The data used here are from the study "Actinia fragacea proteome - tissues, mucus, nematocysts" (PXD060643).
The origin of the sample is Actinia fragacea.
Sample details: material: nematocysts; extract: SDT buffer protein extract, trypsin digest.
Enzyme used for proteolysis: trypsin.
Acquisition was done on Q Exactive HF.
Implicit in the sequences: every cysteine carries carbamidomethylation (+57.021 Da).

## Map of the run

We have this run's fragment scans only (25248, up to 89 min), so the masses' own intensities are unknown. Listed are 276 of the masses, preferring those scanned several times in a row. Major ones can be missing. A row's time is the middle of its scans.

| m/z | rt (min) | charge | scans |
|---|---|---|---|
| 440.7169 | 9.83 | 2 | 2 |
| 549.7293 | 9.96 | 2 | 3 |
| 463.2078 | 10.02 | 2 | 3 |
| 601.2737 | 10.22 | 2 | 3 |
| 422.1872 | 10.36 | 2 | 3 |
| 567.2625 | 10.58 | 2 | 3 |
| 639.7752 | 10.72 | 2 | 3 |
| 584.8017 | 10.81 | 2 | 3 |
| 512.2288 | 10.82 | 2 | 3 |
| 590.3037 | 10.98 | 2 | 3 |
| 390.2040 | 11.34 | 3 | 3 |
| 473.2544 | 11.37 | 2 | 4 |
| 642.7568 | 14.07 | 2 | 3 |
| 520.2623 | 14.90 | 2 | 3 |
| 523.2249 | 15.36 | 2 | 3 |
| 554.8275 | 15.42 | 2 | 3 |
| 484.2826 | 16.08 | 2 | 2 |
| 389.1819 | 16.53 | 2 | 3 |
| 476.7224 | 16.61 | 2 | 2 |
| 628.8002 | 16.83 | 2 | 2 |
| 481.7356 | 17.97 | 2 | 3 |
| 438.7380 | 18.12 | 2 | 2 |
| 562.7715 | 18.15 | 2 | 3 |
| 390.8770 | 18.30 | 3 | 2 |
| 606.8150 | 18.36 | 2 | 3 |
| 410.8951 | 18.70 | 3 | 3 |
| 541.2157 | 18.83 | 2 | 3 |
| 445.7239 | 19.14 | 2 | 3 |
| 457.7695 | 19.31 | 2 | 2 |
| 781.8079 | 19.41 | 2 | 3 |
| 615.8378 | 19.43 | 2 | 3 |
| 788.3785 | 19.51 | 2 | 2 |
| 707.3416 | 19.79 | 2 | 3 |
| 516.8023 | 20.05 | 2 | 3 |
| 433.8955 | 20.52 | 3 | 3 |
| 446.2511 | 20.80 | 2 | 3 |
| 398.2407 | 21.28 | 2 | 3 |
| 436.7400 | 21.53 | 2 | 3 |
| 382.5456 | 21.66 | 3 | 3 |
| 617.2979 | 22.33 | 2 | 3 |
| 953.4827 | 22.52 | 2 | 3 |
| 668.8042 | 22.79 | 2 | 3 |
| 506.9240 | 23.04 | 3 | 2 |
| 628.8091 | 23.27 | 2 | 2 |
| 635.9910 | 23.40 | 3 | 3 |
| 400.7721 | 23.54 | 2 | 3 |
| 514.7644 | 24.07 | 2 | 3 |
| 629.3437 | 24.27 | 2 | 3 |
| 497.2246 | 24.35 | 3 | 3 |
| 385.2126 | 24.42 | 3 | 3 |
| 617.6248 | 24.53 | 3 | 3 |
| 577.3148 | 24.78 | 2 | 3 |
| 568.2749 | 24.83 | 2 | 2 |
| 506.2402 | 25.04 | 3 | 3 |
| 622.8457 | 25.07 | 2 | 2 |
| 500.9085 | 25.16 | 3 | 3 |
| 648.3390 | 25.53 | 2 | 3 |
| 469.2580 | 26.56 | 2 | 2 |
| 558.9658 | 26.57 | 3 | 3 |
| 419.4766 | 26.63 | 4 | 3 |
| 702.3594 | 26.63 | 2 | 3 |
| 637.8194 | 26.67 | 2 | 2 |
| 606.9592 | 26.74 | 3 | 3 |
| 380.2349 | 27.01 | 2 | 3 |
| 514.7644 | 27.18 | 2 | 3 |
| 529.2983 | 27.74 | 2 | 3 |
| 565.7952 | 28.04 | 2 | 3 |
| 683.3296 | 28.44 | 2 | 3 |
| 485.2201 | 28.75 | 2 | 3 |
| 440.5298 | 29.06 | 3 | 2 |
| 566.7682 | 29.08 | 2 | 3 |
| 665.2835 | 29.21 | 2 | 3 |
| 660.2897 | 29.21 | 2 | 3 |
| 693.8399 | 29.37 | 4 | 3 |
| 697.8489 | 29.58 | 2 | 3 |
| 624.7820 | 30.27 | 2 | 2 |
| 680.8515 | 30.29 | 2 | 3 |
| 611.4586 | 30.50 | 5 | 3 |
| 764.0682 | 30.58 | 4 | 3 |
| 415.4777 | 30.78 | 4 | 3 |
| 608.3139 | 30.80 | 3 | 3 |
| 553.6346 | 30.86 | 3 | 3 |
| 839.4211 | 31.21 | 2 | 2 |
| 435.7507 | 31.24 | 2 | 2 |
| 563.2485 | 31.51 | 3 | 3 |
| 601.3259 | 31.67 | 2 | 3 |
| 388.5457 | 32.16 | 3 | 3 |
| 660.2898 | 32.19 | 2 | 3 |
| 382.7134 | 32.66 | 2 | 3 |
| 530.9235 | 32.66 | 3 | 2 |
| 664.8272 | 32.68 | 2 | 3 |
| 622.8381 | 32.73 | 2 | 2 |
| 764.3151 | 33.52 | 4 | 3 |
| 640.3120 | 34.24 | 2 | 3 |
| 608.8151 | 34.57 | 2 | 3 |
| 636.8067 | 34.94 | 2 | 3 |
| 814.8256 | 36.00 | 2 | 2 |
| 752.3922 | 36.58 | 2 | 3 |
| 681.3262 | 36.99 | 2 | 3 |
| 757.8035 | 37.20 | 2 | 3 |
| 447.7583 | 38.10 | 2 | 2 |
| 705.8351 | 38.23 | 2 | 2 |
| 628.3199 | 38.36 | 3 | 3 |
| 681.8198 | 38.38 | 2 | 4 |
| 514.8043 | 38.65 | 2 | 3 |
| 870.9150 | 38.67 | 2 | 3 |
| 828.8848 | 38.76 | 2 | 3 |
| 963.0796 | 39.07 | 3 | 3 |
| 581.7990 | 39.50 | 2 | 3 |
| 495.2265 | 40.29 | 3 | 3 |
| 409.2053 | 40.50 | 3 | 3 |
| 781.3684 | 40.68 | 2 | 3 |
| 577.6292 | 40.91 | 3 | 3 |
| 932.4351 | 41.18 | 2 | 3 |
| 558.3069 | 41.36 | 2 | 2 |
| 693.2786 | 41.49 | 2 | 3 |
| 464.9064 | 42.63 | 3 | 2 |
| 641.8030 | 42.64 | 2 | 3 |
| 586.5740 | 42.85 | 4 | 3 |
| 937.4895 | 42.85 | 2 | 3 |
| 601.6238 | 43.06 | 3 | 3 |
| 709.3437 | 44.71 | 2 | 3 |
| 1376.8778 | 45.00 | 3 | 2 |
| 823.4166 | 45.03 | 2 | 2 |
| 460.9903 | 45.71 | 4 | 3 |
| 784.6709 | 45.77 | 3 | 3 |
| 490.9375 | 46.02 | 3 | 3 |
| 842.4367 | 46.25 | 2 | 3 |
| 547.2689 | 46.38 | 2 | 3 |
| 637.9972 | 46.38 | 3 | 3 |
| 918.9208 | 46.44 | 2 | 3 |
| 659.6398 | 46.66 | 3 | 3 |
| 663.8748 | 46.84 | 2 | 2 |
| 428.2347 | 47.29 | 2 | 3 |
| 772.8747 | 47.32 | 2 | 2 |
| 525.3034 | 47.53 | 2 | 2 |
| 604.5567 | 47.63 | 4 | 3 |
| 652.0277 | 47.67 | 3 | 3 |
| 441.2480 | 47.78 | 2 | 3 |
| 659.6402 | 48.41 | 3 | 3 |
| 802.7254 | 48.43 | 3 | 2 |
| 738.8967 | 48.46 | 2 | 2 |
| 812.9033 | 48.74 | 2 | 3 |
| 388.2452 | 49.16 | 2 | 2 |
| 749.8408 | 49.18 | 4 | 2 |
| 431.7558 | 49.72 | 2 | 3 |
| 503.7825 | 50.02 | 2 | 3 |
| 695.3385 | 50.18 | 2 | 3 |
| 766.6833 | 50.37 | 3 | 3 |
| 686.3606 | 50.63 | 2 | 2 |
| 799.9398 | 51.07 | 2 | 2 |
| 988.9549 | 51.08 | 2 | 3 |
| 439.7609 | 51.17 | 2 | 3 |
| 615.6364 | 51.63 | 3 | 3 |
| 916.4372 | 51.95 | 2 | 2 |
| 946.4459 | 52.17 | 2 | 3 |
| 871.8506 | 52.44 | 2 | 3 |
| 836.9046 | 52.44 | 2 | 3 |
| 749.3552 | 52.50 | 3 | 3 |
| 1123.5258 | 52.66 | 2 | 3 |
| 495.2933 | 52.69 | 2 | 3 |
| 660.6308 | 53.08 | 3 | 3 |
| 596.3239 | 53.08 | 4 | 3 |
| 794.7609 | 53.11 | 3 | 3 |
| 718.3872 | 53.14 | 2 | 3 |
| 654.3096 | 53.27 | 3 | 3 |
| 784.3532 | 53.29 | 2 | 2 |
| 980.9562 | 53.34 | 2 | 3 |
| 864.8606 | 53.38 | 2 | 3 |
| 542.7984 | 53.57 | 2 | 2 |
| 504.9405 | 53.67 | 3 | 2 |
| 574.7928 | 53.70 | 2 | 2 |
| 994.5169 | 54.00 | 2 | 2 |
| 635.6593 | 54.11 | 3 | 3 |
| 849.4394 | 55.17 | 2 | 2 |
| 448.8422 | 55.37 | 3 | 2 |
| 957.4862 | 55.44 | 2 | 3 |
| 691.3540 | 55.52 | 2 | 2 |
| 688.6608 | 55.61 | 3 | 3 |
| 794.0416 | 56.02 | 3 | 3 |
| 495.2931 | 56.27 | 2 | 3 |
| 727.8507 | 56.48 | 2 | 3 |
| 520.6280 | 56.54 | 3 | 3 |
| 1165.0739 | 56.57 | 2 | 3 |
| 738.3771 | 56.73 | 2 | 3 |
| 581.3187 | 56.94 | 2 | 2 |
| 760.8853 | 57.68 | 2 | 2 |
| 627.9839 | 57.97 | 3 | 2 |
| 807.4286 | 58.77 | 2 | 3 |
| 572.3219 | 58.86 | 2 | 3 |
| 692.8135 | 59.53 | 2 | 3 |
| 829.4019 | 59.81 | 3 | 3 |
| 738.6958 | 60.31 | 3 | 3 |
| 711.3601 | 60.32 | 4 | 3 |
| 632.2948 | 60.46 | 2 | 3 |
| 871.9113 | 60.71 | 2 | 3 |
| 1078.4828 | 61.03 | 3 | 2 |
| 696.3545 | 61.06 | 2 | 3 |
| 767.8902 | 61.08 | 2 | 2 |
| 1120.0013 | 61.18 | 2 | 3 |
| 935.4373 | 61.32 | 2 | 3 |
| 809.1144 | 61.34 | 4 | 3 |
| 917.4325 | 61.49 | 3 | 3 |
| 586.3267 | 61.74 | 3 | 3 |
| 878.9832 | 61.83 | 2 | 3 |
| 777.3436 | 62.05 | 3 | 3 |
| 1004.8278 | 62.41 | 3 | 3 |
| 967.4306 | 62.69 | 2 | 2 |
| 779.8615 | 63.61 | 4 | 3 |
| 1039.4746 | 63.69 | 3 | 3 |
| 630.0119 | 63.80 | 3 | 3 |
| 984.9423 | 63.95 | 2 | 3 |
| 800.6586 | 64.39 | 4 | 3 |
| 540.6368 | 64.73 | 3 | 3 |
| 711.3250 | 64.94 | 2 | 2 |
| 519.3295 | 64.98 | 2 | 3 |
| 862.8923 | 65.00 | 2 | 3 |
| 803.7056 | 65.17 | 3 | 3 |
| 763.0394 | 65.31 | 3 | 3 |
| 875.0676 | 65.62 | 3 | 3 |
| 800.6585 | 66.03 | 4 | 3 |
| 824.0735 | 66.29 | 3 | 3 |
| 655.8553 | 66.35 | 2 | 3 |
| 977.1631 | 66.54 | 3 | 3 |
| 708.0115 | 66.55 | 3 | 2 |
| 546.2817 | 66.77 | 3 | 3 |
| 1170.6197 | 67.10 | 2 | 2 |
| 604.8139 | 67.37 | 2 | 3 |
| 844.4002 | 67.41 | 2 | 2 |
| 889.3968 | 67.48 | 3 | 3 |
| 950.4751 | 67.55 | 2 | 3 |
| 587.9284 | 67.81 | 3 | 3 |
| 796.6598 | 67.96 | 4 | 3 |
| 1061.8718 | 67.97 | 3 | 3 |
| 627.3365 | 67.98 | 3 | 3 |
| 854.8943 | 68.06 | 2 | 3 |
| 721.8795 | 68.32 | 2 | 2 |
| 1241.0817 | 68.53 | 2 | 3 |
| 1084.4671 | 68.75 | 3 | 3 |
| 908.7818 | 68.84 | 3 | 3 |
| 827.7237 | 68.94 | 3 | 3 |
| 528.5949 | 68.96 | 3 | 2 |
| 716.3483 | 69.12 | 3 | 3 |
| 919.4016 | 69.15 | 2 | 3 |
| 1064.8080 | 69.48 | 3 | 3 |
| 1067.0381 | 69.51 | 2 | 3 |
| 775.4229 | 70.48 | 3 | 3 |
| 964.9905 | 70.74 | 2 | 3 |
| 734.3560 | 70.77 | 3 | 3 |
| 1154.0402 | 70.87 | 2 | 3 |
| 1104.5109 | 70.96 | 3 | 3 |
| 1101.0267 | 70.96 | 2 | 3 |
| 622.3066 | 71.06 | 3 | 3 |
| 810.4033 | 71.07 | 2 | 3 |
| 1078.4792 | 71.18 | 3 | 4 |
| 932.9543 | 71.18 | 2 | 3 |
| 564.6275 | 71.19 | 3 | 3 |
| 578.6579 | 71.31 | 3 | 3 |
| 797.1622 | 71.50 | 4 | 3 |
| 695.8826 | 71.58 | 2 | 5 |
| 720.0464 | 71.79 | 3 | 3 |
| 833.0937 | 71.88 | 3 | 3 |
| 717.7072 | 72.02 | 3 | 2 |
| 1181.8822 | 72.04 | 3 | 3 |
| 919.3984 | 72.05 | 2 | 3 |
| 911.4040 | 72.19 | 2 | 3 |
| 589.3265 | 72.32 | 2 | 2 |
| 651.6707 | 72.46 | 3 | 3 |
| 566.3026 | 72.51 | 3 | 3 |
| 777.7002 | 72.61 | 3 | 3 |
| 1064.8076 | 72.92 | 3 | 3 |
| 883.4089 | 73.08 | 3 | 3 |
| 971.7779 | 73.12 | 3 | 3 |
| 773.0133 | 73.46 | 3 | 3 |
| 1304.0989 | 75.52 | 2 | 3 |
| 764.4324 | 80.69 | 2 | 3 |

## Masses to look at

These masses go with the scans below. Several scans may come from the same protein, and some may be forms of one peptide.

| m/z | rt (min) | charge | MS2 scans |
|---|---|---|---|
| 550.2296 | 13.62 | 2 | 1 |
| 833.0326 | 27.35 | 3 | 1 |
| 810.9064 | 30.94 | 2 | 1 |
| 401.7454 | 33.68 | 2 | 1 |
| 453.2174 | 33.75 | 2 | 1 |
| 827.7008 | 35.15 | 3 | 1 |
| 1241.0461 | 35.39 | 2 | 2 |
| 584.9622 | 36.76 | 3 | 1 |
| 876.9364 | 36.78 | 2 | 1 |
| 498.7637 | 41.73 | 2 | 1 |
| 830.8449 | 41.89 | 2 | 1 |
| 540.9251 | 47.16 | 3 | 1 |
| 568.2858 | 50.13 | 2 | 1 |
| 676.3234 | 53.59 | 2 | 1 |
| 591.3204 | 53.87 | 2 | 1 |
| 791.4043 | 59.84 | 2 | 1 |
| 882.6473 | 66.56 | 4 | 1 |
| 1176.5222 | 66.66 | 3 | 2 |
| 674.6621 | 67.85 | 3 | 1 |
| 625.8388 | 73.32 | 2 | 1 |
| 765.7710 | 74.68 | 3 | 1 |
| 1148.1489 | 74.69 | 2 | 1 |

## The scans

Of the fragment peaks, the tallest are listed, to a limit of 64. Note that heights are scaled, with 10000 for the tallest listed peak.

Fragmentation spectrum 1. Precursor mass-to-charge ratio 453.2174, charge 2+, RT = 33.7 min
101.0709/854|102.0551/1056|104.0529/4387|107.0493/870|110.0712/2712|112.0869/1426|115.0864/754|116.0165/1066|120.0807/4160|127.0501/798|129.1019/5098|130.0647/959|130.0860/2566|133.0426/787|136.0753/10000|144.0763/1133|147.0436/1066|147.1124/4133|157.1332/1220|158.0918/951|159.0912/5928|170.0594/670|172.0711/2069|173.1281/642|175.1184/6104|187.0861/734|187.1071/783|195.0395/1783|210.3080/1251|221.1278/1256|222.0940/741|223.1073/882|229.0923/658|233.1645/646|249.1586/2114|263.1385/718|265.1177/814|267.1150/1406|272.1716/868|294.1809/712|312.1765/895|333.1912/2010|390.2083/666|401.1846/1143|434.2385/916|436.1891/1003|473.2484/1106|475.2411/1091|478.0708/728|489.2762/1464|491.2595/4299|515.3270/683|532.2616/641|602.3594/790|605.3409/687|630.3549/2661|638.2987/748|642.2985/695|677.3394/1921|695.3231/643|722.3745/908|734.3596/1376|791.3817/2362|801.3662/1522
Suggested sequence: NGGWGTWK
Reliability: 99%
Identified fragments: 129.10 -> y1-H2O, 130.09 -> y1-NH3, 144.08 -> a2, 147.11 -> y1, 159.09 -> Imm-W, 172.07 -> b2, 229.09 -> b3, 333.19 -> y2, 434.24 -> y3, 473.25 -> y4-H2O, 491.26 -> y4, 677.34 -> y5, 734.36 -> y6, 791.38 -> y7

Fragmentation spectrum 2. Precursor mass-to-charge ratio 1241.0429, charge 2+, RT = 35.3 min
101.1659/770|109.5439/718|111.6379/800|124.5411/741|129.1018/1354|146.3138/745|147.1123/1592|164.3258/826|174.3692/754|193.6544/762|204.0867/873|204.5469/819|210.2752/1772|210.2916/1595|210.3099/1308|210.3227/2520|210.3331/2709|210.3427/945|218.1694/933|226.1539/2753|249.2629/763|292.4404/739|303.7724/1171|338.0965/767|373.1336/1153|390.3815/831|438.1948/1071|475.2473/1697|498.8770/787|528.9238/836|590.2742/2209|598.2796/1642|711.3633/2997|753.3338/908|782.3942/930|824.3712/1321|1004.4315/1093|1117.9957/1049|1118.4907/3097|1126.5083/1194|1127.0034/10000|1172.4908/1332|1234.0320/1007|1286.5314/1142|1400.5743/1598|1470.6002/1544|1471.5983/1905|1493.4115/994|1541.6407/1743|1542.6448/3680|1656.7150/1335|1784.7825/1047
Suggested sequence: NDPKNEEIAANNSMEAYDEAQK
Reliability: 90%
Identified fragments: 129.10 -> y1-H2O, 147.11 -> y1, 438.19 -> b4-NH3, 475.25 -> y4, 590.27 -> y5, 753.33 -> y6, 824.37 -> y7, 1118.00 -> y20-NH3++, 1126.51 -> y20++, 1470.60 -> y13, 1471.60 -> y13 M+1, 1541.64 -> y14

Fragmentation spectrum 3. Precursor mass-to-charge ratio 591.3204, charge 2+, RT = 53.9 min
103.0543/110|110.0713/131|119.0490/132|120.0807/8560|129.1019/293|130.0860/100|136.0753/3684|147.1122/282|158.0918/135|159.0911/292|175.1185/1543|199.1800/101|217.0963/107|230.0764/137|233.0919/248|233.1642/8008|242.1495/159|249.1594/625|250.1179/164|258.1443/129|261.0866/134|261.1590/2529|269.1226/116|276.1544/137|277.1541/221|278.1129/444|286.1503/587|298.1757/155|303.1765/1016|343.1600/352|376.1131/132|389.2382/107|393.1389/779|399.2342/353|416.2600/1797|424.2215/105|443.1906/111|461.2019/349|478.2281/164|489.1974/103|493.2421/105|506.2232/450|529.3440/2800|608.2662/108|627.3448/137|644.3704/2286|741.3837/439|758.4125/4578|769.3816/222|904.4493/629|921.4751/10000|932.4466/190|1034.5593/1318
Suggested sequence: FLYNDIIQR
Reliability: 99%
Identified fragments: 120.08 -> Imm-F, 136.08 -> Imm-Y, 158.09 -> y1-NH3, 175.12 -> y1, 230.08 -> int ND, 233.16 -> a2, 242.15 -> int IQ, 249.16 -> int LY-CO, 250.12 -> int YN-CO, 261.16 -> b2, 277.15 -> int LY, 278.11 -> int YN, 286.15 -> y2-NH3, 303.18 -> y2, 343.16 -> int NDI, 393.14 -> int YND, 399.23 -> y3-NH3, 416.26 -> y3, 424.22 -> b3, 506.22 -> int LYND, 529.34 -> y4, 627.34 -> y5-NH3, 644.37 -> y5, 741.38 -> y6-NH3, 758.41 -> y6, 904.45 -> y7-NH3, 921.48 -> y7, 1034.56 -> y8

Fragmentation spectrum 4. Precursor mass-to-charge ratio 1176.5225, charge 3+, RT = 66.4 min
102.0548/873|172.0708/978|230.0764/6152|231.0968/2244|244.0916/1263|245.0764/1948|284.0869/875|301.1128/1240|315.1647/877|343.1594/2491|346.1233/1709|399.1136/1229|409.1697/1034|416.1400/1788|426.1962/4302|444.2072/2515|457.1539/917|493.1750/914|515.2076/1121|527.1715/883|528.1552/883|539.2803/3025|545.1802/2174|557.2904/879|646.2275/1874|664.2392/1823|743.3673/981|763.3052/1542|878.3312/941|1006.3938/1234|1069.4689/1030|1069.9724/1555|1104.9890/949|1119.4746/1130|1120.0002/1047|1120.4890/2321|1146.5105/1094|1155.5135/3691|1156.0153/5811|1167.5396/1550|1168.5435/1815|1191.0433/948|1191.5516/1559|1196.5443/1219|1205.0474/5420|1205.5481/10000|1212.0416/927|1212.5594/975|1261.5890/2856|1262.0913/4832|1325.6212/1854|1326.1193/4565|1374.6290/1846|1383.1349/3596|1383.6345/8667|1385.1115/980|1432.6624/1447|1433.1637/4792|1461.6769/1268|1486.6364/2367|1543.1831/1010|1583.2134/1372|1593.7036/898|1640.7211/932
Suggested sequence: DNLTLWTADHPSEEADRGETAVLQDVGNEDET
Reliability: 90%
Identified fragments: 102.05 -> y1-H2O, 172.07 -> int GN, 230.08 -> b2, 231.10 -> y2-H2O, 244.09 -> int QD, 245.08 -> int ED, 301.11 -> int GNE, 315.16 -> a3, 343.16 -> b3, 346.12 -> y3-H2O, 416.14 -> int GNED, 426.20 -> b4-H2O, 444.21 -> b4, 493.18 -> y4, 539.28 -> b5-H2O, 557.29 -> b5, 646.23 -> y6-H2O, 664.24 -> y6, 743.37 -> b6, 763.31 -> y7, 878.33 -> y8, 1006.39 -> y9, 1069.47 -> b19++, 1069.97 -> b19++ M+1, 1119.47 -> y10, 1120.00 -> b20++, 1146.51 -> b21-H2O++, 1155.51 -> b21++, 1156.02 -> b21++ M+1, 1167.54 -> b10, 1168.54 -> b10 M+1, 1205.05 -> b22++, 1205.55 -> b22++ M+1, 1261.59 -> b23++, 1262.09 -> b23++ M+1, 1325.62 -> b24++, 1326.12 -> b24++ M+1, 1374.63 -> b25-NH3++, 1383.13 -> b25++, 1383.63 -> b25++ M+1, 1432.66 -> b26++, 1433.16 -> b26++ M+1

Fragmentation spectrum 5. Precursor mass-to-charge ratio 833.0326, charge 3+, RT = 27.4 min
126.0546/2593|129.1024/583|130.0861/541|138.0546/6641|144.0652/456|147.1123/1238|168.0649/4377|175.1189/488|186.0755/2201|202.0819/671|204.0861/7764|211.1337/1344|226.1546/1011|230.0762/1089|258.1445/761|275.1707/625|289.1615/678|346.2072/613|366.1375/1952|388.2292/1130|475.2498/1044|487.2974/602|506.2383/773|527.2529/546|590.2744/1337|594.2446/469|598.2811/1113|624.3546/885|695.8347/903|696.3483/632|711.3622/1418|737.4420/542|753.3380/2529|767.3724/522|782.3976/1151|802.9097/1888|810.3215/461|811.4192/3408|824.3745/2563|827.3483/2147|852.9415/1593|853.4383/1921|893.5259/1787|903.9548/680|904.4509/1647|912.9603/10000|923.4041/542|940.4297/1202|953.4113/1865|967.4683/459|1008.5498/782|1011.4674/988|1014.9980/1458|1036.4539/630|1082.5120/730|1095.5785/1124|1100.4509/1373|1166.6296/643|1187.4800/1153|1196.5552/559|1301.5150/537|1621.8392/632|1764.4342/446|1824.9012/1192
Compared with scan 2, this peptide measures about 16.00 Da heavier. Recurring here: that scan's y1, y4, y5, y6 and y7.
Suggested sequence: NDPKNEEIAANNSM(+15.99)EAYDEAQK
Reliability: 99%
Identified fragments: 129.10 -> y1-H2O, 130.09 -> y1-NH3, 147.11 -> y1, 202.08 -> a2, 230.08 -> b2, 258.14 -> y2-NH3, 275.17 -> y2, 346.21 -> y3, 475.25 -> y4, 506.24 -> b9++, 590.27 -> y5, 594.24 -> y10++, 598.28 -> int PKNEE, 711.36 -> int PKNEEI, 753.34 -> y6, 810.32 -> b7-NH3, 824.37 -> y7, 827.35 -> b7, 923.40 -> b8-NH3, 940.43 -> b8, 953.41 -> y8, 1011.47 -> b9, 1036.45 -> y9-CH4SO, 1082.51 -> b10, 1100.45 -> y9, 1187.48 -> y10, 1196.56 -> b11, 1301.52 -> y11

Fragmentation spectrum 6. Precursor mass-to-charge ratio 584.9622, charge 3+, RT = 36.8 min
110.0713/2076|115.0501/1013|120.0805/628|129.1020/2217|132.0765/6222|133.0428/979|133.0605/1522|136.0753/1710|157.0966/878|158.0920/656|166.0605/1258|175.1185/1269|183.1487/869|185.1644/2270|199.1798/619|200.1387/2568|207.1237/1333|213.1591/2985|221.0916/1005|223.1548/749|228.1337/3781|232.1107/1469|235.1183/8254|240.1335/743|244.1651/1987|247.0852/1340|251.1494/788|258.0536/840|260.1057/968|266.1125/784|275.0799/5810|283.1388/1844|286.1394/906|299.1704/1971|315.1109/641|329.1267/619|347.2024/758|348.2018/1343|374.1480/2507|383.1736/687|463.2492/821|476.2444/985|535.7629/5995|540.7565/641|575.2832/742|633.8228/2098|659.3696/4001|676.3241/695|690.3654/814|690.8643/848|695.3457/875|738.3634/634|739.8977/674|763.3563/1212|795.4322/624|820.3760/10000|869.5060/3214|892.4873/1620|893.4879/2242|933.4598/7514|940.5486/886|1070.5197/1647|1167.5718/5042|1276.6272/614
Suggested sequence: NCVIVPHIGSAEEATR
Reliability: 99%
Identified fragments: 110.07 -> Imm-H, 133.04 -> Imm-C(cam), 158.09 -> y1-NH3, 175.12 -> y1, 185.16 -> int VI-CO, 207.12 -> int PH-CO, 213.16 -> int VI, 223.15 -> int HI-CO, 232.11 -> int CV-CO, 235.12 -> int PH, 247.09 -> a2, 251.15 -> int HI, 258.05 -> b2-NH3, 260.11 -> int CV, 275.08 -> b2, 347.20 -> y3, 348.20 -> int PHI, 374.15 -> b3, 476.24 -> y4, 535.76 -> y10++, 575.28 -> y11-H2O++, 633.82 -> y12++, 676.32 -> y6, 690.37 -> y13++, 690.86 -> y13++ M+1, 739.90 -> y14++, 763.36 -> y7, 820.38 -> y8, 933.46 -> y9, 1070.52 -> y10, 1167.57 -> y11

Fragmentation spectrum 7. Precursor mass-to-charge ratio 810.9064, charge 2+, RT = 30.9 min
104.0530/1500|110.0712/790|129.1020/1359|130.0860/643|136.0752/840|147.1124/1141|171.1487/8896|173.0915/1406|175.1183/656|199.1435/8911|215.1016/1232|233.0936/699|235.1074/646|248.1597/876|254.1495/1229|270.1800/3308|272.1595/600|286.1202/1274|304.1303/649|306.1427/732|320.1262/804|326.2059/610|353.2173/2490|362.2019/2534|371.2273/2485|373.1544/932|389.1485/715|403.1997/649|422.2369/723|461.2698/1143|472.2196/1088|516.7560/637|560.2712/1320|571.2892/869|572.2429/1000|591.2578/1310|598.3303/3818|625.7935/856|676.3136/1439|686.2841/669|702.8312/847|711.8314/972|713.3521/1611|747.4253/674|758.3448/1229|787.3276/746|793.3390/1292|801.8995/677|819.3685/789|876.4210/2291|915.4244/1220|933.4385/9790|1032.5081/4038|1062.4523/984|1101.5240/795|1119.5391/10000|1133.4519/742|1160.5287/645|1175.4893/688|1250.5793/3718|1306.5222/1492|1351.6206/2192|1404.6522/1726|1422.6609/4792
Suggested sequence: VVATMSVGYDHVNTK
Reliability: 99%
Identified fragments: 104.05 -> Imm-M, 110.07 -> Imm-H, 129.10 -> y1-H2O, 130.09 -> y1-NH3, 136.08 -> Imm-Y, 147.11 -> y1, 171.15 -> a2, 173.09 -> int AT, 199.14 -> b2, 233.09 -> int TM, 248.16 -> y2, 254.15 -> int VAT-H2O, 270.18 -> b3, 272.16 -> int VAT, 286.12 -> int ATM-H2O, 304.13 -> int ATM, 320.13 -> int TMS, 353.22 -> b4-H2O, 362.20 -> y3, 371.23 -> b4, 403.20 -> int VATM, 461.27 -> y4, 516.76 -> y9++, 560.27 -> y10++, 571.29 -> b6-H2O, 598.33 -> y5, 625.79 -> y11++, 676.31 -> y12++, 702.83 -> y13-H2O++, 711.83 -> y13++, 713.35 -> y6, 801.90 -> prec-H2O++, 876.42 -> y7, 915.42 -> y8-H2O, 933.44 -> y8, 1032.51 -> y9, 1101.52 -> y10-H2O, 1119.54 -> y10, 1160.53 -> b11, 1250.58 -> y11, 1351.62 -> y12, 1404.65 -> y13-H2O, 1422.66 -> y13

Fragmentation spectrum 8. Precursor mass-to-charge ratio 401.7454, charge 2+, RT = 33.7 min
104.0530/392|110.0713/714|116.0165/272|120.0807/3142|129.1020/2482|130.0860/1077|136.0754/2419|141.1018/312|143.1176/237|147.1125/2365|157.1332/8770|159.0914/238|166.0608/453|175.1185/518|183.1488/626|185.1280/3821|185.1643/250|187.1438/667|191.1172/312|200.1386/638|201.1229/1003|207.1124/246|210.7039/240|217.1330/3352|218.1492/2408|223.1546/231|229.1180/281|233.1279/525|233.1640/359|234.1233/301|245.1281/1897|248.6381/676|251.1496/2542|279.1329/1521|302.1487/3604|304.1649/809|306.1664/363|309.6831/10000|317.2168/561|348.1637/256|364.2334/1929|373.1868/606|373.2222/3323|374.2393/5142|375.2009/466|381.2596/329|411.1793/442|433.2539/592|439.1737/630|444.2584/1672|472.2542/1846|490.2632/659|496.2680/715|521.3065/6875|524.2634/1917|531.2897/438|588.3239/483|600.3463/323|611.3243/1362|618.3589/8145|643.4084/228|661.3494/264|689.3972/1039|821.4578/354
Suggested sequence: LAPFGVAK
Reliability: 99%
Identified fragments: 120.08 -> Imm-F, 129.10 -> y1-H2O, 130.09 -> y1-NH3, 147.11 -> y1, 157.13 -> a2, 185.13 -> b2, 200.14 -> y2-H2O, 201.12 -> y2-NH3, 217.13 -> int PF-CO, 218.15 -> y2, 245.13 -> int PF, 302.15 -> int PFG, 304.16 -> int FGV, 309.68 -> y6++, 317.22 -> y3, 373.19 -> int APFG, 374.24 -> y4, 375.20 -> int FGVA, 472.25 -> int PFGVA, 521.31 -> y5, 618.36 -> y6, 689.40 -> y7

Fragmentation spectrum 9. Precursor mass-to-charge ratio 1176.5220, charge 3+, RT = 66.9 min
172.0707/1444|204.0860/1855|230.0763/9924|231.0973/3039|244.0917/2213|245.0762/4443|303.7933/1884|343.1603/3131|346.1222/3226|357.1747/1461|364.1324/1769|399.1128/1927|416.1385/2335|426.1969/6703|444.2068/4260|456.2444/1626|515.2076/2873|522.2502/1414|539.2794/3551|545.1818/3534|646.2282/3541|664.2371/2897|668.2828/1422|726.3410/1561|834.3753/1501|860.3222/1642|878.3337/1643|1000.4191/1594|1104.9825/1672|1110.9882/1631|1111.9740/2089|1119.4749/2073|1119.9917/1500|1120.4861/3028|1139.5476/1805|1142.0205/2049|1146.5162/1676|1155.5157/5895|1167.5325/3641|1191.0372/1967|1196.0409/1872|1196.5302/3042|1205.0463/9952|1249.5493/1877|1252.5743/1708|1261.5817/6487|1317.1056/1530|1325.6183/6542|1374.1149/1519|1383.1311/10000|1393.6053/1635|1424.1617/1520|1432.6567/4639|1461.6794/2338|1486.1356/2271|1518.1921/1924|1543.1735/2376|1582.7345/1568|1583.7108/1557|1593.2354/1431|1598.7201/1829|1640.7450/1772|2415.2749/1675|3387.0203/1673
The same precursor as scan 4. Shared peaks include that scan's b22++, b23++, b24++, b25++, b26++, y6, y8 and y10.
Suggested sequence: DNLTLWTADHPSEEADRGETAVLQDVGNEDET
Reliability: 90%
Identified fragments: 172.07 -> int GN, 230.08 -> b2, 231.10 -> y2-H2O, 244.09 -> int QD, 245.08 -> int ED, 343.16 -> b3, 346.12 -> y3-H2O, 357.17 -> int LQD, 364.13 -> y3, 416.14 -> int GNED, 426.20 -> b4-H2O, 444.21 -> b4, 456.24 -> int VLQD, 539.28 -> b5-H2O, 646.23 -> y6-H2O, 664.24 -> y6, 726.34 -> b6-NH3, 860.32 -> y8-H2O, 878.33 -> y8, 1110.99 -> b20-H2O++, 1119.47 -> y10, 1119.99 -> b20++, 1120.49 -> b20++ M+1, 1139.55 -> a10, 1146.52 -> b21-H2O++, 1155.52 -> b21++, 1167.53 -> b10, 1196.04 -> b22-H2O++, 1196.53 -> b22-NH3++, 1205.05 -> b22++, 1249.55 -> y23++, 1252.57 -> b23-H2O++, 1261.58 -> b23++, 1317.11 -> b24-NH3++, 1325.62 -> b24++, 1374.11 -> b25-H2O++, 1383.13 -> b25++, 1424.16 -> b26-NH3++, 1432.66 -> b26++, 1486.14 -> y27++, 1518.19 -> b28++, 1582.73 -> b29++, 1640.75 -> y30-H2O++

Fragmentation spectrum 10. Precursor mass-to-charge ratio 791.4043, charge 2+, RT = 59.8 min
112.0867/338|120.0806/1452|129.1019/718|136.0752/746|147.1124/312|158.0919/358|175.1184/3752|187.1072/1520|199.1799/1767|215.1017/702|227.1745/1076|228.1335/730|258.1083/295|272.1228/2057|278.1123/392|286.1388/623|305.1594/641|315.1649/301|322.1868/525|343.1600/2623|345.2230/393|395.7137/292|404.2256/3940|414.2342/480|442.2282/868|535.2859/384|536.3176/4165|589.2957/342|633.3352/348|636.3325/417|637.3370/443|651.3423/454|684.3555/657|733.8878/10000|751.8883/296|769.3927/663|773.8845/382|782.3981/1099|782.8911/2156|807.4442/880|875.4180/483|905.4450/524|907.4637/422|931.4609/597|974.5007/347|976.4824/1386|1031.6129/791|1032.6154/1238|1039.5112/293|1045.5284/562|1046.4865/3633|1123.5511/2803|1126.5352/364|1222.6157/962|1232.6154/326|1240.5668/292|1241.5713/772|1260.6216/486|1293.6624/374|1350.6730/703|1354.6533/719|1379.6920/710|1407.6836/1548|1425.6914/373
Suggested sequence: DVGAVFADRDTLFR
Reliability: 99%
Identified fragments: 112.09 -> Imm-R-NH3, 120.08 -> Imm-F, 158.09 -> y1-NH3, 175.12 -> y1, 187.11 -> a2, 215.10 -> b2, 228.13 -> int VGA, 272.12 -> b3, 305.16 -> y2-NH3, 315.16 -> a4, 322.19 -> y2, 343.16 -> b4, 414.23 -> a5, 442.23 -> b5, 536.32 -> y4, 589.30 -> b6, 633.34 -> y5-H2O, 651.34 -> y5, 684.36 -> y12++, 733.89 -> y13++, 782.40 -> prec-H2O++, 782.89 -> prec-NH3++, 807.44 -> y6, 905.45 -> y7-NH3, 931.46 -> b9, 976.48 -> y8-NH3, 1046.49 -> b10, 1123.55 -> y9-NH3, 1222.62 -> y10-NH3, 1232.62 -> a12, 1260.62 -> b12, 1293.66 -> y11-NH3, 1350.67 -> y12-NH3, 1379.69 -> a13, 1407.68 -> b13
Another precursor seems to contribute: ADVVESWIGDKEGIAQSEDIGR, 3+, precursor 792.06. Ions: 286.14 -> b3, 345.22 -> y3, 875.42 -> y8, 1045.53 -> y10

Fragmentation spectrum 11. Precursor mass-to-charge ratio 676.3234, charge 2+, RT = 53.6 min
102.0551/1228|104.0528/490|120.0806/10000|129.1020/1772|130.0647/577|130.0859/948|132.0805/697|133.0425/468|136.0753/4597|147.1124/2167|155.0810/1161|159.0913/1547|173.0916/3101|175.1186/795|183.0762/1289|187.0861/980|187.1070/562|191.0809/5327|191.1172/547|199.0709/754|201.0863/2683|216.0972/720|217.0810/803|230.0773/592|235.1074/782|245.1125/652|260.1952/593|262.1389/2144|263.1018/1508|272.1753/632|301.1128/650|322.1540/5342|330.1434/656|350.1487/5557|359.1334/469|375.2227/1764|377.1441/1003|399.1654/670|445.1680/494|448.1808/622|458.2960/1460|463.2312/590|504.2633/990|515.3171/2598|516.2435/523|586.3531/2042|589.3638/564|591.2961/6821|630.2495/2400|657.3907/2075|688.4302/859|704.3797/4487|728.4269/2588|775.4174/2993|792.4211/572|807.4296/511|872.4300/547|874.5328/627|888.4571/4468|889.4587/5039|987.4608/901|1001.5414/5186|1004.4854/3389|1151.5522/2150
Suggested sequence: EAFDNAISELDK
Reliability: 99%
Identified fragments: 102.06 -> a1, 120.08 -> Imm-F, 129.10 -> y1-H2O, 130.09 -> y1-NH3, 147.11 -> y1, 173.09 -> a2, 183.08 -> b2-H2O, 199.07 -> int SE-H2O, 201.09 -> b2, 217.08 -> int SE, 230.08 -> int DN, 235.11 -> int FD-CO, 245.11 -> y2-NH3, 262.14 -> y2, 263.10 -> int FD, 301.11 -> int DNA, 330.14 -> b3-H2O, 375.22 -> y3, 377.14 -> int FDN, 445.17 -> b4-H2O, 448.18 -> int AFDN, 504.26 -> y4, 591.30 -> y5, 630.25 -> b6-H2O, 704.38 -> y6, 775.42 -> y7, 872.43 -> y8-NH3, 889.46 -> y8, 987.46 -> y9-NH3, 1004.49 -> y9, 1151.55 -> y10

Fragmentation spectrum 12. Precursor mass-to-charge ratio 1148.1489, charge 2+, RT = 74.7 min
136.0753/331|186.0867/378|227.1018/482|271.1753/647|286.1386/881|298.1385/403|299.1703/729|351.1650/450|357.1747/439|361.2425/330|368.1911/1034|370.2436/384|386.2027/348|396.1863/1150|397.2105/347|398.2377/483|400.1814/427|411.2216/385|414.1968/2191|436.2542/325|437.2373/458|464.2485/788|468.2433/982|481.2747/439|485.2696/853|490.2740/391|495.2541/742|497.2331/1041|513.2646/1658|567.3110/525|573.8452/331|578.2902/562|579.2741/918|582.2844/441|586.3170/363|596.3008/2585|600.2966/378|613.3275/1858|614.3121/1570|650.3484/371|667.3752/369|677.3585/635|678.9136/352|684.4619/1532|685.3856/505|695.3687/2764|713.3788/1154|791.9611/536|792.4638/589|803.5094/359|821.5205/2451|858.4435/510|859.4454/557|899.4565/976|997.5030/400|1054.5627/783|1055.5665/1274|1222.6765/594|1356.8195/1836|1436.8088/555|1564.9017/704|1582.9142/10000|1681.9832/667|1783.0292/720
Suggested sequence: GAGLDVTVPEPIPLDHPLLTLK
Reliability: 90%
Identified fragments: 186.09 -> b3, 227.10 -> int PE, 271.18 -> a4, 286.14 -> int GLD, 299.17 -> b4, 357.17 -> int AGLD, 361.24 -> y3, 386.20 -> a5, 396.19 -> b5-H2O, 414.20 -> b5, 437.24 -> int PEPI, 485.27 -> a6, 495.25 -> b6-H2O, 513.26 -> b6, 586.32 -> a7, 596.30 -> b7-H2O, 614.31 -> b7, 678.91 -> y12++, 684.46 -> y6, 685.39 -> a8, 695.37 -> b8-H2O, 713.38 -> b8, 791.96 -> y14++, 792.46 -> y14++ M+1, 803.51 -> y7-H2O, 821.52 -> y7, 1356.82 -> y12, 1564.90 -> y14-H2O, 1582.91 -> y14, 1681.98 -> y15, 1783.03 -> y16

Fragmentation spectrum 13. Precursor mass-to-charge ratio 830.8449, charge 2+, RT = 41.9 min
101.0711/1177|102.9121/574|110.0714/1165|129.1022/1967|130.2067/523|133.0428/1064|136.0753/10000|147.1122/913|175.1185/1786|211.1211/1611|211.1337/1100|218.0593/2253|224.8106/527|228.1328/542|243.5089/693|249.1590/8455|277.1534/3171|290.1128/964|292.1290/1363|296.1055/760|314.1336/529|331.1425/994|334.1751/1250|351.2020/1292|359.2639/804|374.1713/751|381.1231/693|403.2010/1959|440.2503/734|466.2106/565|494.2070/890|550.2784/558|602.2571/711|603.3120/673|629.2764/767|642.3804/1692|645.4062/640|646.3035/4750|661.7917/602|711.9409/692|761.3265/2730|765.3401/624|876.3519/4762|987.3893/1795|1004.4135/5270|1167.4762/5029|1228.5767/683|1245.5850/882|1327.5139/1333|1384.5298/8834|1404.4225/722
Suggested sequence: YLGCYQDDGWNNR
Reliability: 99%
Identified fragments: 101.07 -> Imm-Q, 133.04 -> Imm-C(cam), 136.08 -> Imm-Y, 175.12 -> y1, 218.06 -> int GC, 249.16 -> a2, 277.15 -> b2, 292.13 -> int YQ, 331.14 -> int LGC, 334.18 -> b3, 381.12 -> int GCY, 403.20 -> y3, 466.21 -> a4, 494.21 -> b4, 629.28 -> y5-NH3, 646.30 -> y5, 761.33 -> y6, 876.35 -> y7, 987.39 -> y8-NH3, 1004.41 -> y8, 1167.48 -> y9, 1327.51 -> y10, 1384.53 -> y11

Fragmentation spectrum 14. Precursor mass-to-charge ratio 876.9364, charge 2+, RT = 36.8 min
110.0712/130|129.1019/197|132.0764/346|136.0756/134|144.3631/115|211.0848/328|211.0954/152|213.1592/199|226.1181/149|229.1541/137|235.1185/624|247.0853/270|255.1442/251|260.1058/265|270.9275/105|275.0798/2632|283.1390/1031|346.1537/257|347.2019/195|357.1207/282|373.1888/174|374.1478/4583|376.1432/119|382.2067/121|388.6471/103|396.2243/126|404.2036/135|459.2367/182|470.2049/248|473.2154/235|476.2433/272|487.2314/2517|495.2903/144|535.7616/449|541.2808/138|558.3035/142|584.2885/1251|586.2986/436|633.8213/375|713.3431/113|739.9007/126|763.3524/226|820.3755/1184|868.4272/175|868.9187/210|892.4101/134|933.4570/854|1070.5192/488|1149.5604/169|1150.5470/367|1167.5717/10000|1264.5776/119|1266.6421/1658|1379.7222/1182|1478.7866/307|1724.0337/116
The same neutral mass as scan 6, at another charge and at about the same time. Shared peaks include that scan's y7, y8, y9, y10, y10++, y11, y12++ and y14++.
Suggested sequence: NCVIVPHIGSAEEATR
Reliability: 99%
Identified fragments: 110.07 -> Imm-H, 213.16 -> int VI, 235.12 -> int PH, 247.09 -> a2, 260.11 -> int CV, 275.08 -> b2, 346.15 -> a3, 347.20 -> y3, 357.12 -> b3-NH3, 373.19 -> int CVI, 374.15 -> b3, 459.24 -> a4, 470.20 -> b4-NH3, 476.24 -> y4, 487.23 -> b4, 535.76 -> y10++, 558.30 -> a5, 584.29 -> y11++, 586.30 -> b5, 633.82 -> y12++, 739.90 -> y14++, 763.35 -> y7, 820.38 -> y8, 868.43 -> prec-NH3++, 933.46 -> y9, 1070.52 -> y10, 1149.56 -> y11-H2O, 1150.55 -> y11-NH3, 1167.57 -> y11, 1266.64 -> y12, 1379.72 -> y13, 1478.79 -> y14

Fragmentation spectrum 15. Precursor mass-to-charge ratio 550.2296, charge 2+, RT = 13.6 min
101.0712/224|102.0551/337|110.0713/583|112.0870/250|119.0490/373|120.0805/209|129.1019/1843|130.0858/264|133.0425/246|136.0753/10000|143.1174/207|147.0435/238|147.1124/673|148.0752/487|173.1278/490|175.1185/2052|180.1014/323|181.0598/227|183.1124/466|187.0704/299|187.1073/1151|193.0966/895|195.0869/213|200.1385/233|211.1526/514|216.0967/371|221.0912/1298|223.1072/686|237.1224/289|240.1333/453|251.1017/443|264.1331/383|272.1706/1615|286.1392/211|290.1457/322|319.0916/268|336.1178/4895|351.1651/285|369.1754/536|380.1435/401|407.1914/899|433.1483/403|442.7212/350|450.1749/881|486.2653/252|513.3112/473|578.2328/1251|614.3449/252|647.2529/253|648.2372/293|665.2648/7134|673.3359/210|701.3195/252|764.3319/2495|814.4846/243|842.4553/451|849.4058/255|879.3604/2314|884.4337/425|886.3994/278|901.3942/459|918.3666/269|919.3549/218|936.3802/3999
Suggested sequence: YGDVSQCDR
Reliability: 99%
Identified fragments: 101.07 -> Imm-Q, 112.09 -> Imm-R-NH3, 133.04 -> Imm-C(cam), 136.08 -> Imm-Y, 175.12 -> y1, 187.11 -> int VS, 193.10 -> a2, 216.10 -> int SQ, 221.09 -> b2, 290.15 -> y2, 336.12 -> b3, 433.15 -> y3-NH3, 450.17 -> y3, 578.23 -> y4, 647.25 -> y5-H2O, 648.24 -> y5-NH3, 665.26 -> y5, 764.33 -> y6, 879.36 -> y7, 918.37 -> y8-H2O, 919.35 -> y8-NH3, 936.38 -> y8

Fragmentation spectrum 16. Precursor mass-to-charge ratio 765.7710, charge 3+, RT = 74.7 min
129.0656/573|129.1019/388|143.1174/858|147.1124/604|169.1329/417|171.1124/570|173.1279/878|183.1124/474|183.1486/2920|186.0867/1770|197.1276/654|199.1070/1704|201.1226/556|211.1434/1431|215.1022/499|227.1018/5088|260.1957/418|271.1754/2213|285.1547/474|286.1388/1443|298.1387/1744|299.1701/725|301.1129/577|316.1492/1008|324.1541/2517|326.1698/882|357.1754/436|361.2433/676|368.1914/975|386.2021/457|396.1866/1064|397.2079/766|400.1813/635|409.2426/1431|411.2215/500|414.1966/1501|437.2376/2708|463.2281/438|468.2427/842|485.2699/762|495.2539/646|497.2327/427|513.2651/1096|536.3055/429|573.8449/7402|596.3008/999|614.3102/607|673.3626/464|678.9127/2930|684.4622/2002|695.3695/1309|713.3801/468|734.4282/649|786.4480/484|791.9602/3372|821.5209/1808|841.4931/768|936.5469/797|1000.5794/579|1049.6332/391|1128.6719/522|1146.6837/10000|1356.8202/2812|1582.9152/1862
Same neutral mass as scan 12, in a different charge state and at about the same time. Shared peaks include that scan's b8, y3, y6, y7, y12, y12++, y14 and y14++.
Suggested sequence: GAGLDVTVPEPIPLDHPLLTLK
Reliability: 99%
Identified fragments: 129.07 -> b2, 129.10 -> y1-H2O, 143.12 -> int GL-CO, 147.11 -> y1, 169.13 -> int VP-CO, 171.11 -> int GL, 173.13 -> int VT-CO, 183.11 -> int VT-H2O, 183.15 -> int PI-CO, 186.09 -> b3, 197.13 -> int VP, 199.11 -> int PE-CO, 201.12 -> int VT, 211.14 -> int PI, 215.10 -> int DV, 227.10 -> int PE, 260.20 -> y2, 271.18 -> a4, 286.14 -> int GLD, 298.14 -> int DVT-H2O, 299.17 -> b4, 316.15 -> int DVT, 324.15 -> int PEP, 326.17 -> int VPE, 357.18 -> int AGLD, 361.24 -> y3, 386.20 -> a5, 396.19 -> b5-H2O, 414.20 -> b5, 437.24 -> int PEPI, 463.23 -> int PLDH, 485.27 -> a6, 495.25 -> b6-H2O, 513.27 -> b6, 536.31 -> int PIPLD, 573.84 -> y10++, 596.30 -> b7-H2O, 614.31 -> b7, 673.36 -> int PIPLDH, 678.91 -> y12++, 684.46 -> y6, 695.37 -> b8-H2O, 713.38 -> b8, 734.43 -> y13-H2O++, 791.96 -> y14++, 821.52 -> y7, 841.49 -> y15++, 936.55 -> y8, 1049.63 -> y9, 1128.67 -> y10-H2O, 1146.68 -> y10, 1356.82 -> y12, 1582.92 -> y14

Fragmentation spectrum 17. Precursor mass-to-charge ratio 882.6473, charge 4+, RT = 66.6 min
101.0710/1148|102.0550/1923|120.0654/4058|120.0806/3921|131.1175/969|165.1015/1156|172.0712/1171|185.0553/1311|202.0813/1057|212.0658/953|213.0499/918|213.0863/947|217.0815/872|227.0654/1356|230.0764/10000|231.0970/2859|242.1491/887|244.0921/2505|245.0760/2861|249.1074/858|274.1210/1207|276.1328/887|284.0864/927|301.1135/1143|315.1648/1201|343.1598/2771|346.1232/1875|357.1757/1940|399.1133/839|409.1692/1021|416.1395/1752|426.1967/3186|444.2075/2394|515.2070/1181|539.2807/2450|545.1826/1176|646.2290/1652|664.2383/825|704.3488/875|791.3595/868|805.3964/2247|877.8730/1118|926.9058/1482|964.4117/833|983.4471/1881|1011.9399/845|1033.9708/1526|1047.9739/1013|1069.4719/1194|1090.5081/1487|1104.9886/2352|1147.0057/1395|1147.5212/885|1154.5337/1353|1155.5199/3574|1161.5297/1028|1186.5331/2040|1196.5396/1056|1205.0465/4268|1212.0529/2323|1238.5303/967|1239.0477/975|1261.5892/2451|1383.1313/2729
Same neutral mass as scan 4, in a different charge state and at about the same time. Shared peaks include that scan's b3, b4, b19++, b21++, b22++, b23++, b25++ and y6.
Suggested sequence: DNLTLWTADHPSEEADRGETAVLQDVGNEDET
Reliability: 90%
Identified fragments: 101.07 -> Imm-Q, 102.06 -> y1-H2O, 120.07 -> y1, 172.07 -> int GN, 202.08 -> a2, 212.07 -> b2-H2O, 213.05 -> b2-NH3, 217.08 -> int SE, 227.07 -> int ED-H2O, 230.08 -> b2, 231.10 -> y2-H2O, 242.15 -> int LQ, 244.09 -> int QD, 245.08 -> int ED, 249.11 -> y2, 301.11 -> int GNE, 315.16 -> a3, 343.16 -> b3, 346.12 -> y3-H2O, 357.18 -> int LQD, 416.14 -> int GNED, 426.20 -> b4-H2O, 444.21 -> b4, 539.28 -> b5-H2O, 646.23 -> y6-H2O, 664.24 -> y6, 1069.47 -> b19++, 1147.01 -> b21-NH3++, 1155.52 -> b21++, 1196.54 -> b22-NH3++, 1205.05 -> b22++, 1261.59 -> b23++, 1383.13 -> b25++

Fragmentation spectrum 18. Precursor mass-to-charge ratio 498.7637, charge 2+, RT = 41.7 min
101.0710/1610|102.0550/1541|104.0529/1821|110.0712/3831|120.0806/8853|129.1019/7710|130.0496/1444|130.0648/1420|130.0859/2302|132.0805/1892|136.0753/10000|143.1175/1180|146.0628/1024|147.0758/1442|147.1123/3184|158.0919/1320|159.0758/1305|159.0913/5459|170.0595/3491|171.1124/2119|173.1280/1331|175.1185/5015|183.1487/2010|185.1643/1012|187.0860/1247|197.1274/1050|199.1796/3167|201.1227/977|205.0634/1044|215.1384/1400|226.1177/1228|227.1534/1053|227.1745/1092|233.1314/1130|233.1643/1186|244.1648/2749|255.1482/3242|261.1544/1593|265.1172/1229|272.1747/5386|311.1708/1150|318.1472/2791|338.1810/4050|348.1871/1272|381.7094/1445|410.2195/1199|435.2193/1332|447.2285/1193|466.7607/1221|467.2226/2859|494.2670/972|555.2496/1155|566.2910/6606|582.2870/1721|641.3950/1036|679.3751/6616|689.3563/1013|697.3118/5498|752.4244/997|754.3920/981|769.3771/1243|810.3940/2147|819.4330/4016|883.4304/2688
Suggested sequence: LGM(+15.99)IVEYR
Reliability: 99%
Identified fragments: 102.06 -> Imm-E, 104.05 -> Imm-M, 136.08 -> Imm-Y, 143.12 -> a2, 158.09 -> y1-NH3, 171.11 -> b2, 175.12 -> y1, 318.15 -> b3, 338.18 -> y2, 466.76 -> prec-CH4SO++, 467.22 -> y3, 566.29 -> y4, 679.38 -> y5, 819.43 -> y7-CH4SO, 883.43 -> y7

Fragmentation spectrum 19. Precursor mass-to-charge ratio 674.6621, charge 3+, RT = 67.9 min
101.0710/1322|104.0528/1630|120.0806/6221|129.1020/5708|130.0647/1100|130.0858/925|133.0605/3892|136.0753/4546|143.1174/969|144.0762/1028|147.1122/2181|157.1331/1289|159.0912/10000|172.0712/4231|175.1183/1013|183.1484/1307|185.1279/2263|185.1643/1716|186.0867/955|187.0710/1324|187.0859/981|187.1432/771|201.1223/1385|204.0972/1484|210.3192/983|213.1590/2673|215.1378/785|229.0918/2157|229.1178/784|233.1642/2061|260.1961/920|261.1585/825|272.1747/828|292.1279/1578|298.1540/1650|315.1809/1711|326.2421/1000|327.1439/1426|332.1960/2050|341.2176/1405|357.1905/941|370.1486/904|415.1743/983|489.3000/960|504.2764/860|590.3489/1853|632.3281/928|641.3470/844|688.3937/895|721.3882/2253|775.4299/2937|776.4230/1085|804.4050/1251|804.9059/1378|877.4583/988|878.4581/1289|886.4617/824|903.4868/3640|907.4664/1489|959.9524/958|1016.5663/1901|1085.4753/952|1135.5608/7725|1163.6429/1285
Against scan 1, this peptide measures about 1116.54 Da heavier. Recurring here: that scan's b2, b3 and y1.
Suggested sequence: NGGWGTWKPMWMTGATLK
Reliability: 99%
Identified fragments: 104.05 -> Imm-M, 129.10 -> y1-H2O, 130.09 -> y1-NH3, 144.08 -> a2, 147.11 -> y1, 159.09 -> Imm-W, 172.07 -> b2, 229.09 -> b3, 260.20 -> y2, 415.17 -> b4, 489.30 -> y5, 590.35 -> y6, 632.33 -> y11++, 721.39 -> y7, 804.41 -> y14++, 804.91 -> y14++ M+1, 907.47 -> y8, 1135.56 -> y10

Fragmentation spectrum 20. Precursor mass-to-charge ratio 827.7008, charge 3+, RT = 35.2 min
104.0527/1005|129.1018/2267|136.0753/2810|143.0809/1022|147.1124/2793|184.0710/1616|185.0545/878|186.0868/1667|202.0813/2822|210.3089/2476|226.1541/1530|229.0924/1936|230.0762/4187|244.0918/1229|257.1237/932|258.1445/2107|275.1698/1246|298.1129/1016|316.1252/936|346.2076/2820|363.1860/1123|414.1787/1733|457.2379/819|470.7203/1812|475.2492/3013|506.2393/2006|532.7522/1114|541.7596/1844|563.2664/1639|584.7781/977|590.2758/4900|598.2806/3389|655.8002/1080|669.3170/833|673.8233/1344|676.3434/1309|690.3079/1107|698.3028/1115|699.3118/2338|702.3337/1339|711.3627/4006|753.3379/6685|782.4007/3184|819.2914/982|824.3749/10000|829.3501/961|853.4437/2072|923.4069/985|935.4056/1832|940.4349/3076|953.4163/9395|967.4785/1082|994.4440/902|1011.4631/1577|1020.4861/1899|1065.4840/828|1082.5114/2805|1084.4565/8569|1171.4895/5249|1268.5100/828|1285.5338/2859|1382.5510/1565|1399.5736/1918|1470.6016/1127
The same neutral mass as scan 2, in a different charge state and at about the same time. The peaks in common include scan 2's y1, y4, y5, y6, y7 and y13.
Suggested sequence: NDPKNEEIAANNSMEAYDEAQK
Reliability: 99%
Identified fragments: 104.05 -> Imm-M, 129.10 -> y1-H2O, 136.08 -> Imm-Y, 143.08 -> int AA, 147.11 -> y1, 186.09 -> int AN, 202.08 -> a2, 226.15 -> int PK, 229.09 -> int NN, 230.08 -> b2, 244.09 -> int NE, 257.12 -> int AAN, 258.14 -> y2-NH3, 275.17 -> y2, 298.11 -> int NNS-H2O, 316.13 -> int NNS, 346.21 -> y3, 414.18 -> b7++, 457.24 -> y4-H2O, 470.72 -> b8++, 475.25 -> y4, 506.24 -> b9++, 532.75 -> b10-H2O++, 541.76 -> b10++, 590.28 -> y5, 598.28 -> int PKNEE, 655.80 -> b12++, 690.31 -> b13-H2O++, 698.30 -> b6, 699.31 -> b13++, 711.36 -> int PKNEEI, 753.34 -> y6, 824.37 -> y7, 829.35 -> b15++, 923.41 -> b8-NH3, 935.41 -> y8-H2O, 940.43 -> b8, 953.42 -> y8, 994.44 -> b9-NH3, 1011.46 -> b9, 1065.48 -> b10-NH3, 1082.51 -> b10, 1084.46 -> y9, 1171.49 -> y10, 1268.51 -> y11-NH3, 1285.53 -> y11, 1382.55 -> y12-NH3, 1399.57 -> y12, 1470.60 -> y13

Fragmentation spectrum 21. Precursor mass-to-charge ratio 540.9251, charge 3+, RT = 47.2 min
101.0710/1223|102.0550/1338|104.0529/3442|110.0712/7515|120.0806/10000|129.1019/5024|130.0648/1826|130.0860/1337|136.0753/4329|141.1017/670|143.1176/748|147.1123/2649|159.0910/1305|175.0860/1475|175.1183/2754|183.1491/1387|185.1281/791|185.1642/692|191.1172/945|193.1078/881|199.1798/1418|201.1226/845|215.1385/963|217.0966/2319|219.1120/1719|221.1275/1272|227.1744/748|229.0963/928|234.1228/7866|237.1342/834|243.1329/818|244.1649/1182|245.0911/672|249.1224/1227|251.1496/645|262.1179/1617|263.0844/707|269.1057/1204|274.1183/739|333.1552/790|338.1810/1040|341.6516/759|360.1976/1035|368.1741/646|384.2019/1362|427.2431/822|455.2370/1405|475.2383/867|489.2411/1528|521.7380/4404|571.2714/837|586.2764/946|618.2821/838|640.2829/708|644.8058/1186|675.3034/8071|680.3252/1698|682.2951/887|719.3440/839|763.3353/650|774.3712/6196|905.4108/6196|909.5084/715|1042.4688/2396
Suggested sequence: NFAFVHMVGEENAR
Reliability: 99%
Identified fragments: 102.06 -> Imm-E, 104.05 -> Imm-M, 110.07 -> Imm-H, 120.08 -> Imm-F, 175.12 -> y1, 191.12 -> int FA-CO, 219.11 -> int FA, 234.12 -> a2, 237.13 -> int VH, 245.09 -> b2-NH3, 262.12 -> b2, 269.11 -> int HM, 333.16 -> b3, 360.20 -> y3, 368.17 -> int VHM, 384.20 -> int FVH, 455.24 -> int AFVH, 489.24 -> y4, 521.74 -> y9++, 571.27 -> y10++, 618.28 -> y5, 644.81 -> y11++, 675.30 -> y6, 680.33 -> y12++, 774.37 -> y7, 905.41 -> y8, 1042.47 -> y9

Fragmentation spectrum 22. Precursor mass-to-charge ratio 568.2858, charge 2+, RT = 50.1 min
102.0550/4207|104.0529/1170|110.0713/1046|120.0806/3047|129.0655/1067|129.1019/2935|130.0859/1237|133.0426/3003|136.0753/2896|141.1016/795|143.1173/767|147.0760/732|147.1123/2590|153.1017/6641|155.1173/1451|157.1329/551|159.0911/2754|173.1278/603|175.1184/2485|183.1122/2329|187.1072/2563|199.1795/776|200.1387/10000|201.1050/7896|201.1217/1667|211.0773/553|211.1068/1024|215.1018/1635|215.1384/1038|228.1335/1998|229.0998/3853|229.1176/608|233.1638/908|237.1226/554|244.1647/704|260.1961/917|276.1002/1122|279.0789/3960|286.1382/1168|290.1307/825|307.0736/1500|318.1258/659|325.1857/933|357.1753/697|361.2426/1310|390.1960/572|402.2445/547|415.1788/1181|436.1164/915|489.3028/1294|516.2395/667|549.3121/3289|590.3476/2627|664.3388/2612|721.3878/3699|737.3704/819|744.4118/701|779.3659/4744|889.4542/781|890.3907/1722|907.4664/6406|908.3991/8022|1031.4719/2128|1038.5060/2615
Against scan 19, the neutral mass is about 886.41 Da lighter. Shared peaks include scan 19's y1, y2, y5, y6, y7 and y8.
Suggested sequence: PMWMTGATLK
Reliability: 99%
Identified fragments: 104.05 -> Imm-M, 129.10 -> y1-H2O, 130.09 -> y1-NH3, 147.11 -> y1, 159.09 -> Imm-W, 201.11 -> a2, 229.10 -> b2, 260.20 -> y2, 361.24 -> y3, 415.18 -> b3, 489.30 -> y5, 590.35 -> y6, 721.39 -> y7, 889.45 -> y8-H2O, 907.47 -> y8, 1038.51 -> y9

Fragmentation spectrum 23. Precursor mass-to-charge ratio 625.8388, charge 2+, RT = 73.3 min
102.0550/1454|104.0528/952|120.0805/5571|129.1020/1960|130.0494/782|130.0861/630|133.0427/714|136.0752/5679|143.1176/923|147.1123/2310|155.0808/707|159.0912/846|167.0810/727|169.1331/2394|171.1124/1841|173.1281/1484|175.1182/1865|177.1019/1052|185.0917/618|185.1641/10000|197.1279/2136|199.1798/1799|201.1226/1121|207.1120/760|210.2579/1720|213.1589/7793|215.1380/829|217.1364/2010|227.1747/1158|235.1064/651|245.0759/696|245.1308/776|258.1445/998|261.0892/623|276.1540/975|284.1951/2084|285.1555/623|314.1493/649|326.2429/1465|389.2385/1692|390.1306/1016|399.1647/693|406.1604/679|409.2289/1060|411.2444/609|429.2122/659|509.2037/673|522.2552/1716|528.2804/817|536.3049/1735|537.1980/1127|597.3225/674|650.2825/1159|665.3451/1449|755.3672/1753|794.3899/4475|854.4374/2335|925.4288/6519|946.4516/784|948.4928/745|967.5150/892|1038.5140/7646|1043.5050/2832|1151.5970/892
Suggested sequence: VLLMEEFLEK
Reliability: 99%
Identified fragments: 102.06 -> Imm-E, 104.05 -> Imm-M, 120.08 -> Imm-F, 129.10 -> y1-H2O, 130.09 -> y1-NH3, 147.11 -> y1, 185.16 -> a2, 199.18 -> int LL-CO, 213.16 -> b2, 217.14 -> int LM-CO, 227.17 -> int LL, 245.13 -> int LM, 258.14 -> y2-H2O, 261.09 -> int ME, 276.15 -> y2, 326.24 -> b3, 389.24 -> y3, 390.13 -> int MEE, 406.16 -> int EEF, 536.30 -> y4, 537.20 -> int MEEF, 665.35 -> y5, 794.39 -> y6, 925.43 -> y7, 1038.51 -> y8, 1151.60 -> y9

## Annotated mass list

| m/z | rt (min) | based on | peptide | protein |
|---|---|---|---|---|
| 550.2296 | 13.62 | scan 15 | YGDVSQCDR | RNA-binding protein lark-like isoform X1 (A0A6P8I5L5) |
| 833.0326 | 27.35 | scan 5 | NDPKNEEIAANNSM(+15.99)EAYDEAQK | 14-3-3-like protein (A0A6P8IWK4) |
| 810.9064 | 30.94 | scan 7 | VVATMSVGYDHVNTK | Glyoxylate reductase/hydroxypyruvate reductase (A0A6P8H3Z9) |
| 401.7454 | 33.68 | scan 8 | LAPFGVAK | Glyoxylate reductase/hydroxypyruvate reductase (A0A6P8H3Z9) |
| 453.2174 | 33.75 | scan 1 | NGGWGTWK | Glyoxylate reductase/hydroxypyruvate reductase (A0A6P8H3Z9) |
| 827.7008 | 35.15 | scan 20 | NDPKNEEIAANNSMEAYDEAQK | 14-3-3-like protein (A0A6P8IWK4) |
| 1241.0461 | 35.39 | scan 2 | NDPKNEEIAANNSMEAYDEAQK | 14-3-3-like protein (A0A6P8IWK4) |
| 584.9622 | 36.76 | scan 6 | NCVIVPHIGSAEEATR | Glyoxylate reductase/hydroxypyruvate reductase (A0A6P8H3Z9) |
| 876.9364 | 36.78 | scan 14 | NCVIVPHIGSAEEATR | Glyoxylate reductase/hydroxypyruvate reductase (A0A6P8H3Z9) |
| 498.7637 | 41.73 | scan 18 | LGM(+15.99)IVEYR | 14-3-3-like protein (A0A6P8IWK4) |
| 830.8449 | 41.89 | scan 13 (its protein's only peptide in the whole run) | YLGCYQDDGWNNR | Protein kinase C-binding protein NELL1-like (A0A6P8H1Z0) (rests on one peptide) |
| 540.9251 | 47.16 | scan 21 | NFAFVHMVGEENAR | RNA-binding protein lark-like isoform X1 (A0A6P8I5L5) |
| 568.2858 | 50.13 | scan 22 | PMWMTGATLK | Glyoxylate reductase/hydroxypyruvate reductase (A0A6P8H3Z9) |
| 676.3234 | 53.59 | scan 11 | EAFDNAISELDK | 14-3-3-like protein (A0A6P8IWK4) |
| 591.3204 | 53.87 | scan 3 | FLYNDIIQR | Glyoxylate reductase/hydroxypyruvate reductase (A0A6P8H3Z9) |
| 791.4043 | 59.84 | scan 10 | DVGAVFADRDTLFR | Glyoxylate reductase/hydroxypyruvate reductase (A0A6P8H3Z9) |
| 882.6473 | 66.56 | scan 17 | DNLTLWTADHPSEEADRGETAVLQDVGNEDET | 14-3-3-like protein (A0A6P8IWK4) |
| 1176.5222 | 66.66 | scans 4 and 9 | DNLTLWTADHPSEEADRGETAVLQDVGNEDET | 14-3-3-like protein (A0A6P8IWK4) |
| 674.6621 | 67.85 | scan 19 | NGGWGTWKPMWMTGATLK | Glyoxylate reductase/hydroxypyruvate reductase (A0A6P8H3Z9) |
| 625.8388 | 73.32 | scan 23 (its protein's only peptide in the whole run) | VLLMEEFLEK | GDP-fucose protein O-fucosyltransferase 1 (A0A6P8HXK4) (rests on one peptide) |
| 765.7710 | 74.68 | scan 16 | GAGLDVTVPEPIPLDHPLLTLK | Glyoxylate reductase/hydroxypyruvate reductase (A0A6P8H3Z9) |
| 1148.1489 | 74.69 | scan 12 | GAGLDVTVPEPIPLDHPLLTLK | Glyoxylate reductase/hydroxypyruvate reductase (A0A6P8H3Z9) |

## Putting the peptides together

- Scans 1, 3, 6, 7, 8, 10, 12, 14, 16, 19 and 22: 9 peptides of Glyoxylate reductase/hydroxypyruvate reductase (LOC116287637, A0A6P8H3Z9, Actinia tenebrosa). These scans cover residues 72-86, 130-147, 167-183, 189-202 and 260-297 of its 323 residues.
- Scans 2, 4, 5, 9, 11, 17, 18 and 20: 4 peptides of 14-3-3-like protein (LOC116304787, A0A6P8IWK4, Actinia tenebrosa). These scans cover residues 80-87, 139-160, 200-211 and 229-260 of its 260 residues.
- Scans 15 and 21: 2 peptides of RNA-binding protein lark-like isoform X1 (LOC116299349, A0A6P8I5L5, Actinia tenebrosa). These scans cover residues 80-88 and 91-104 of its 241 residues.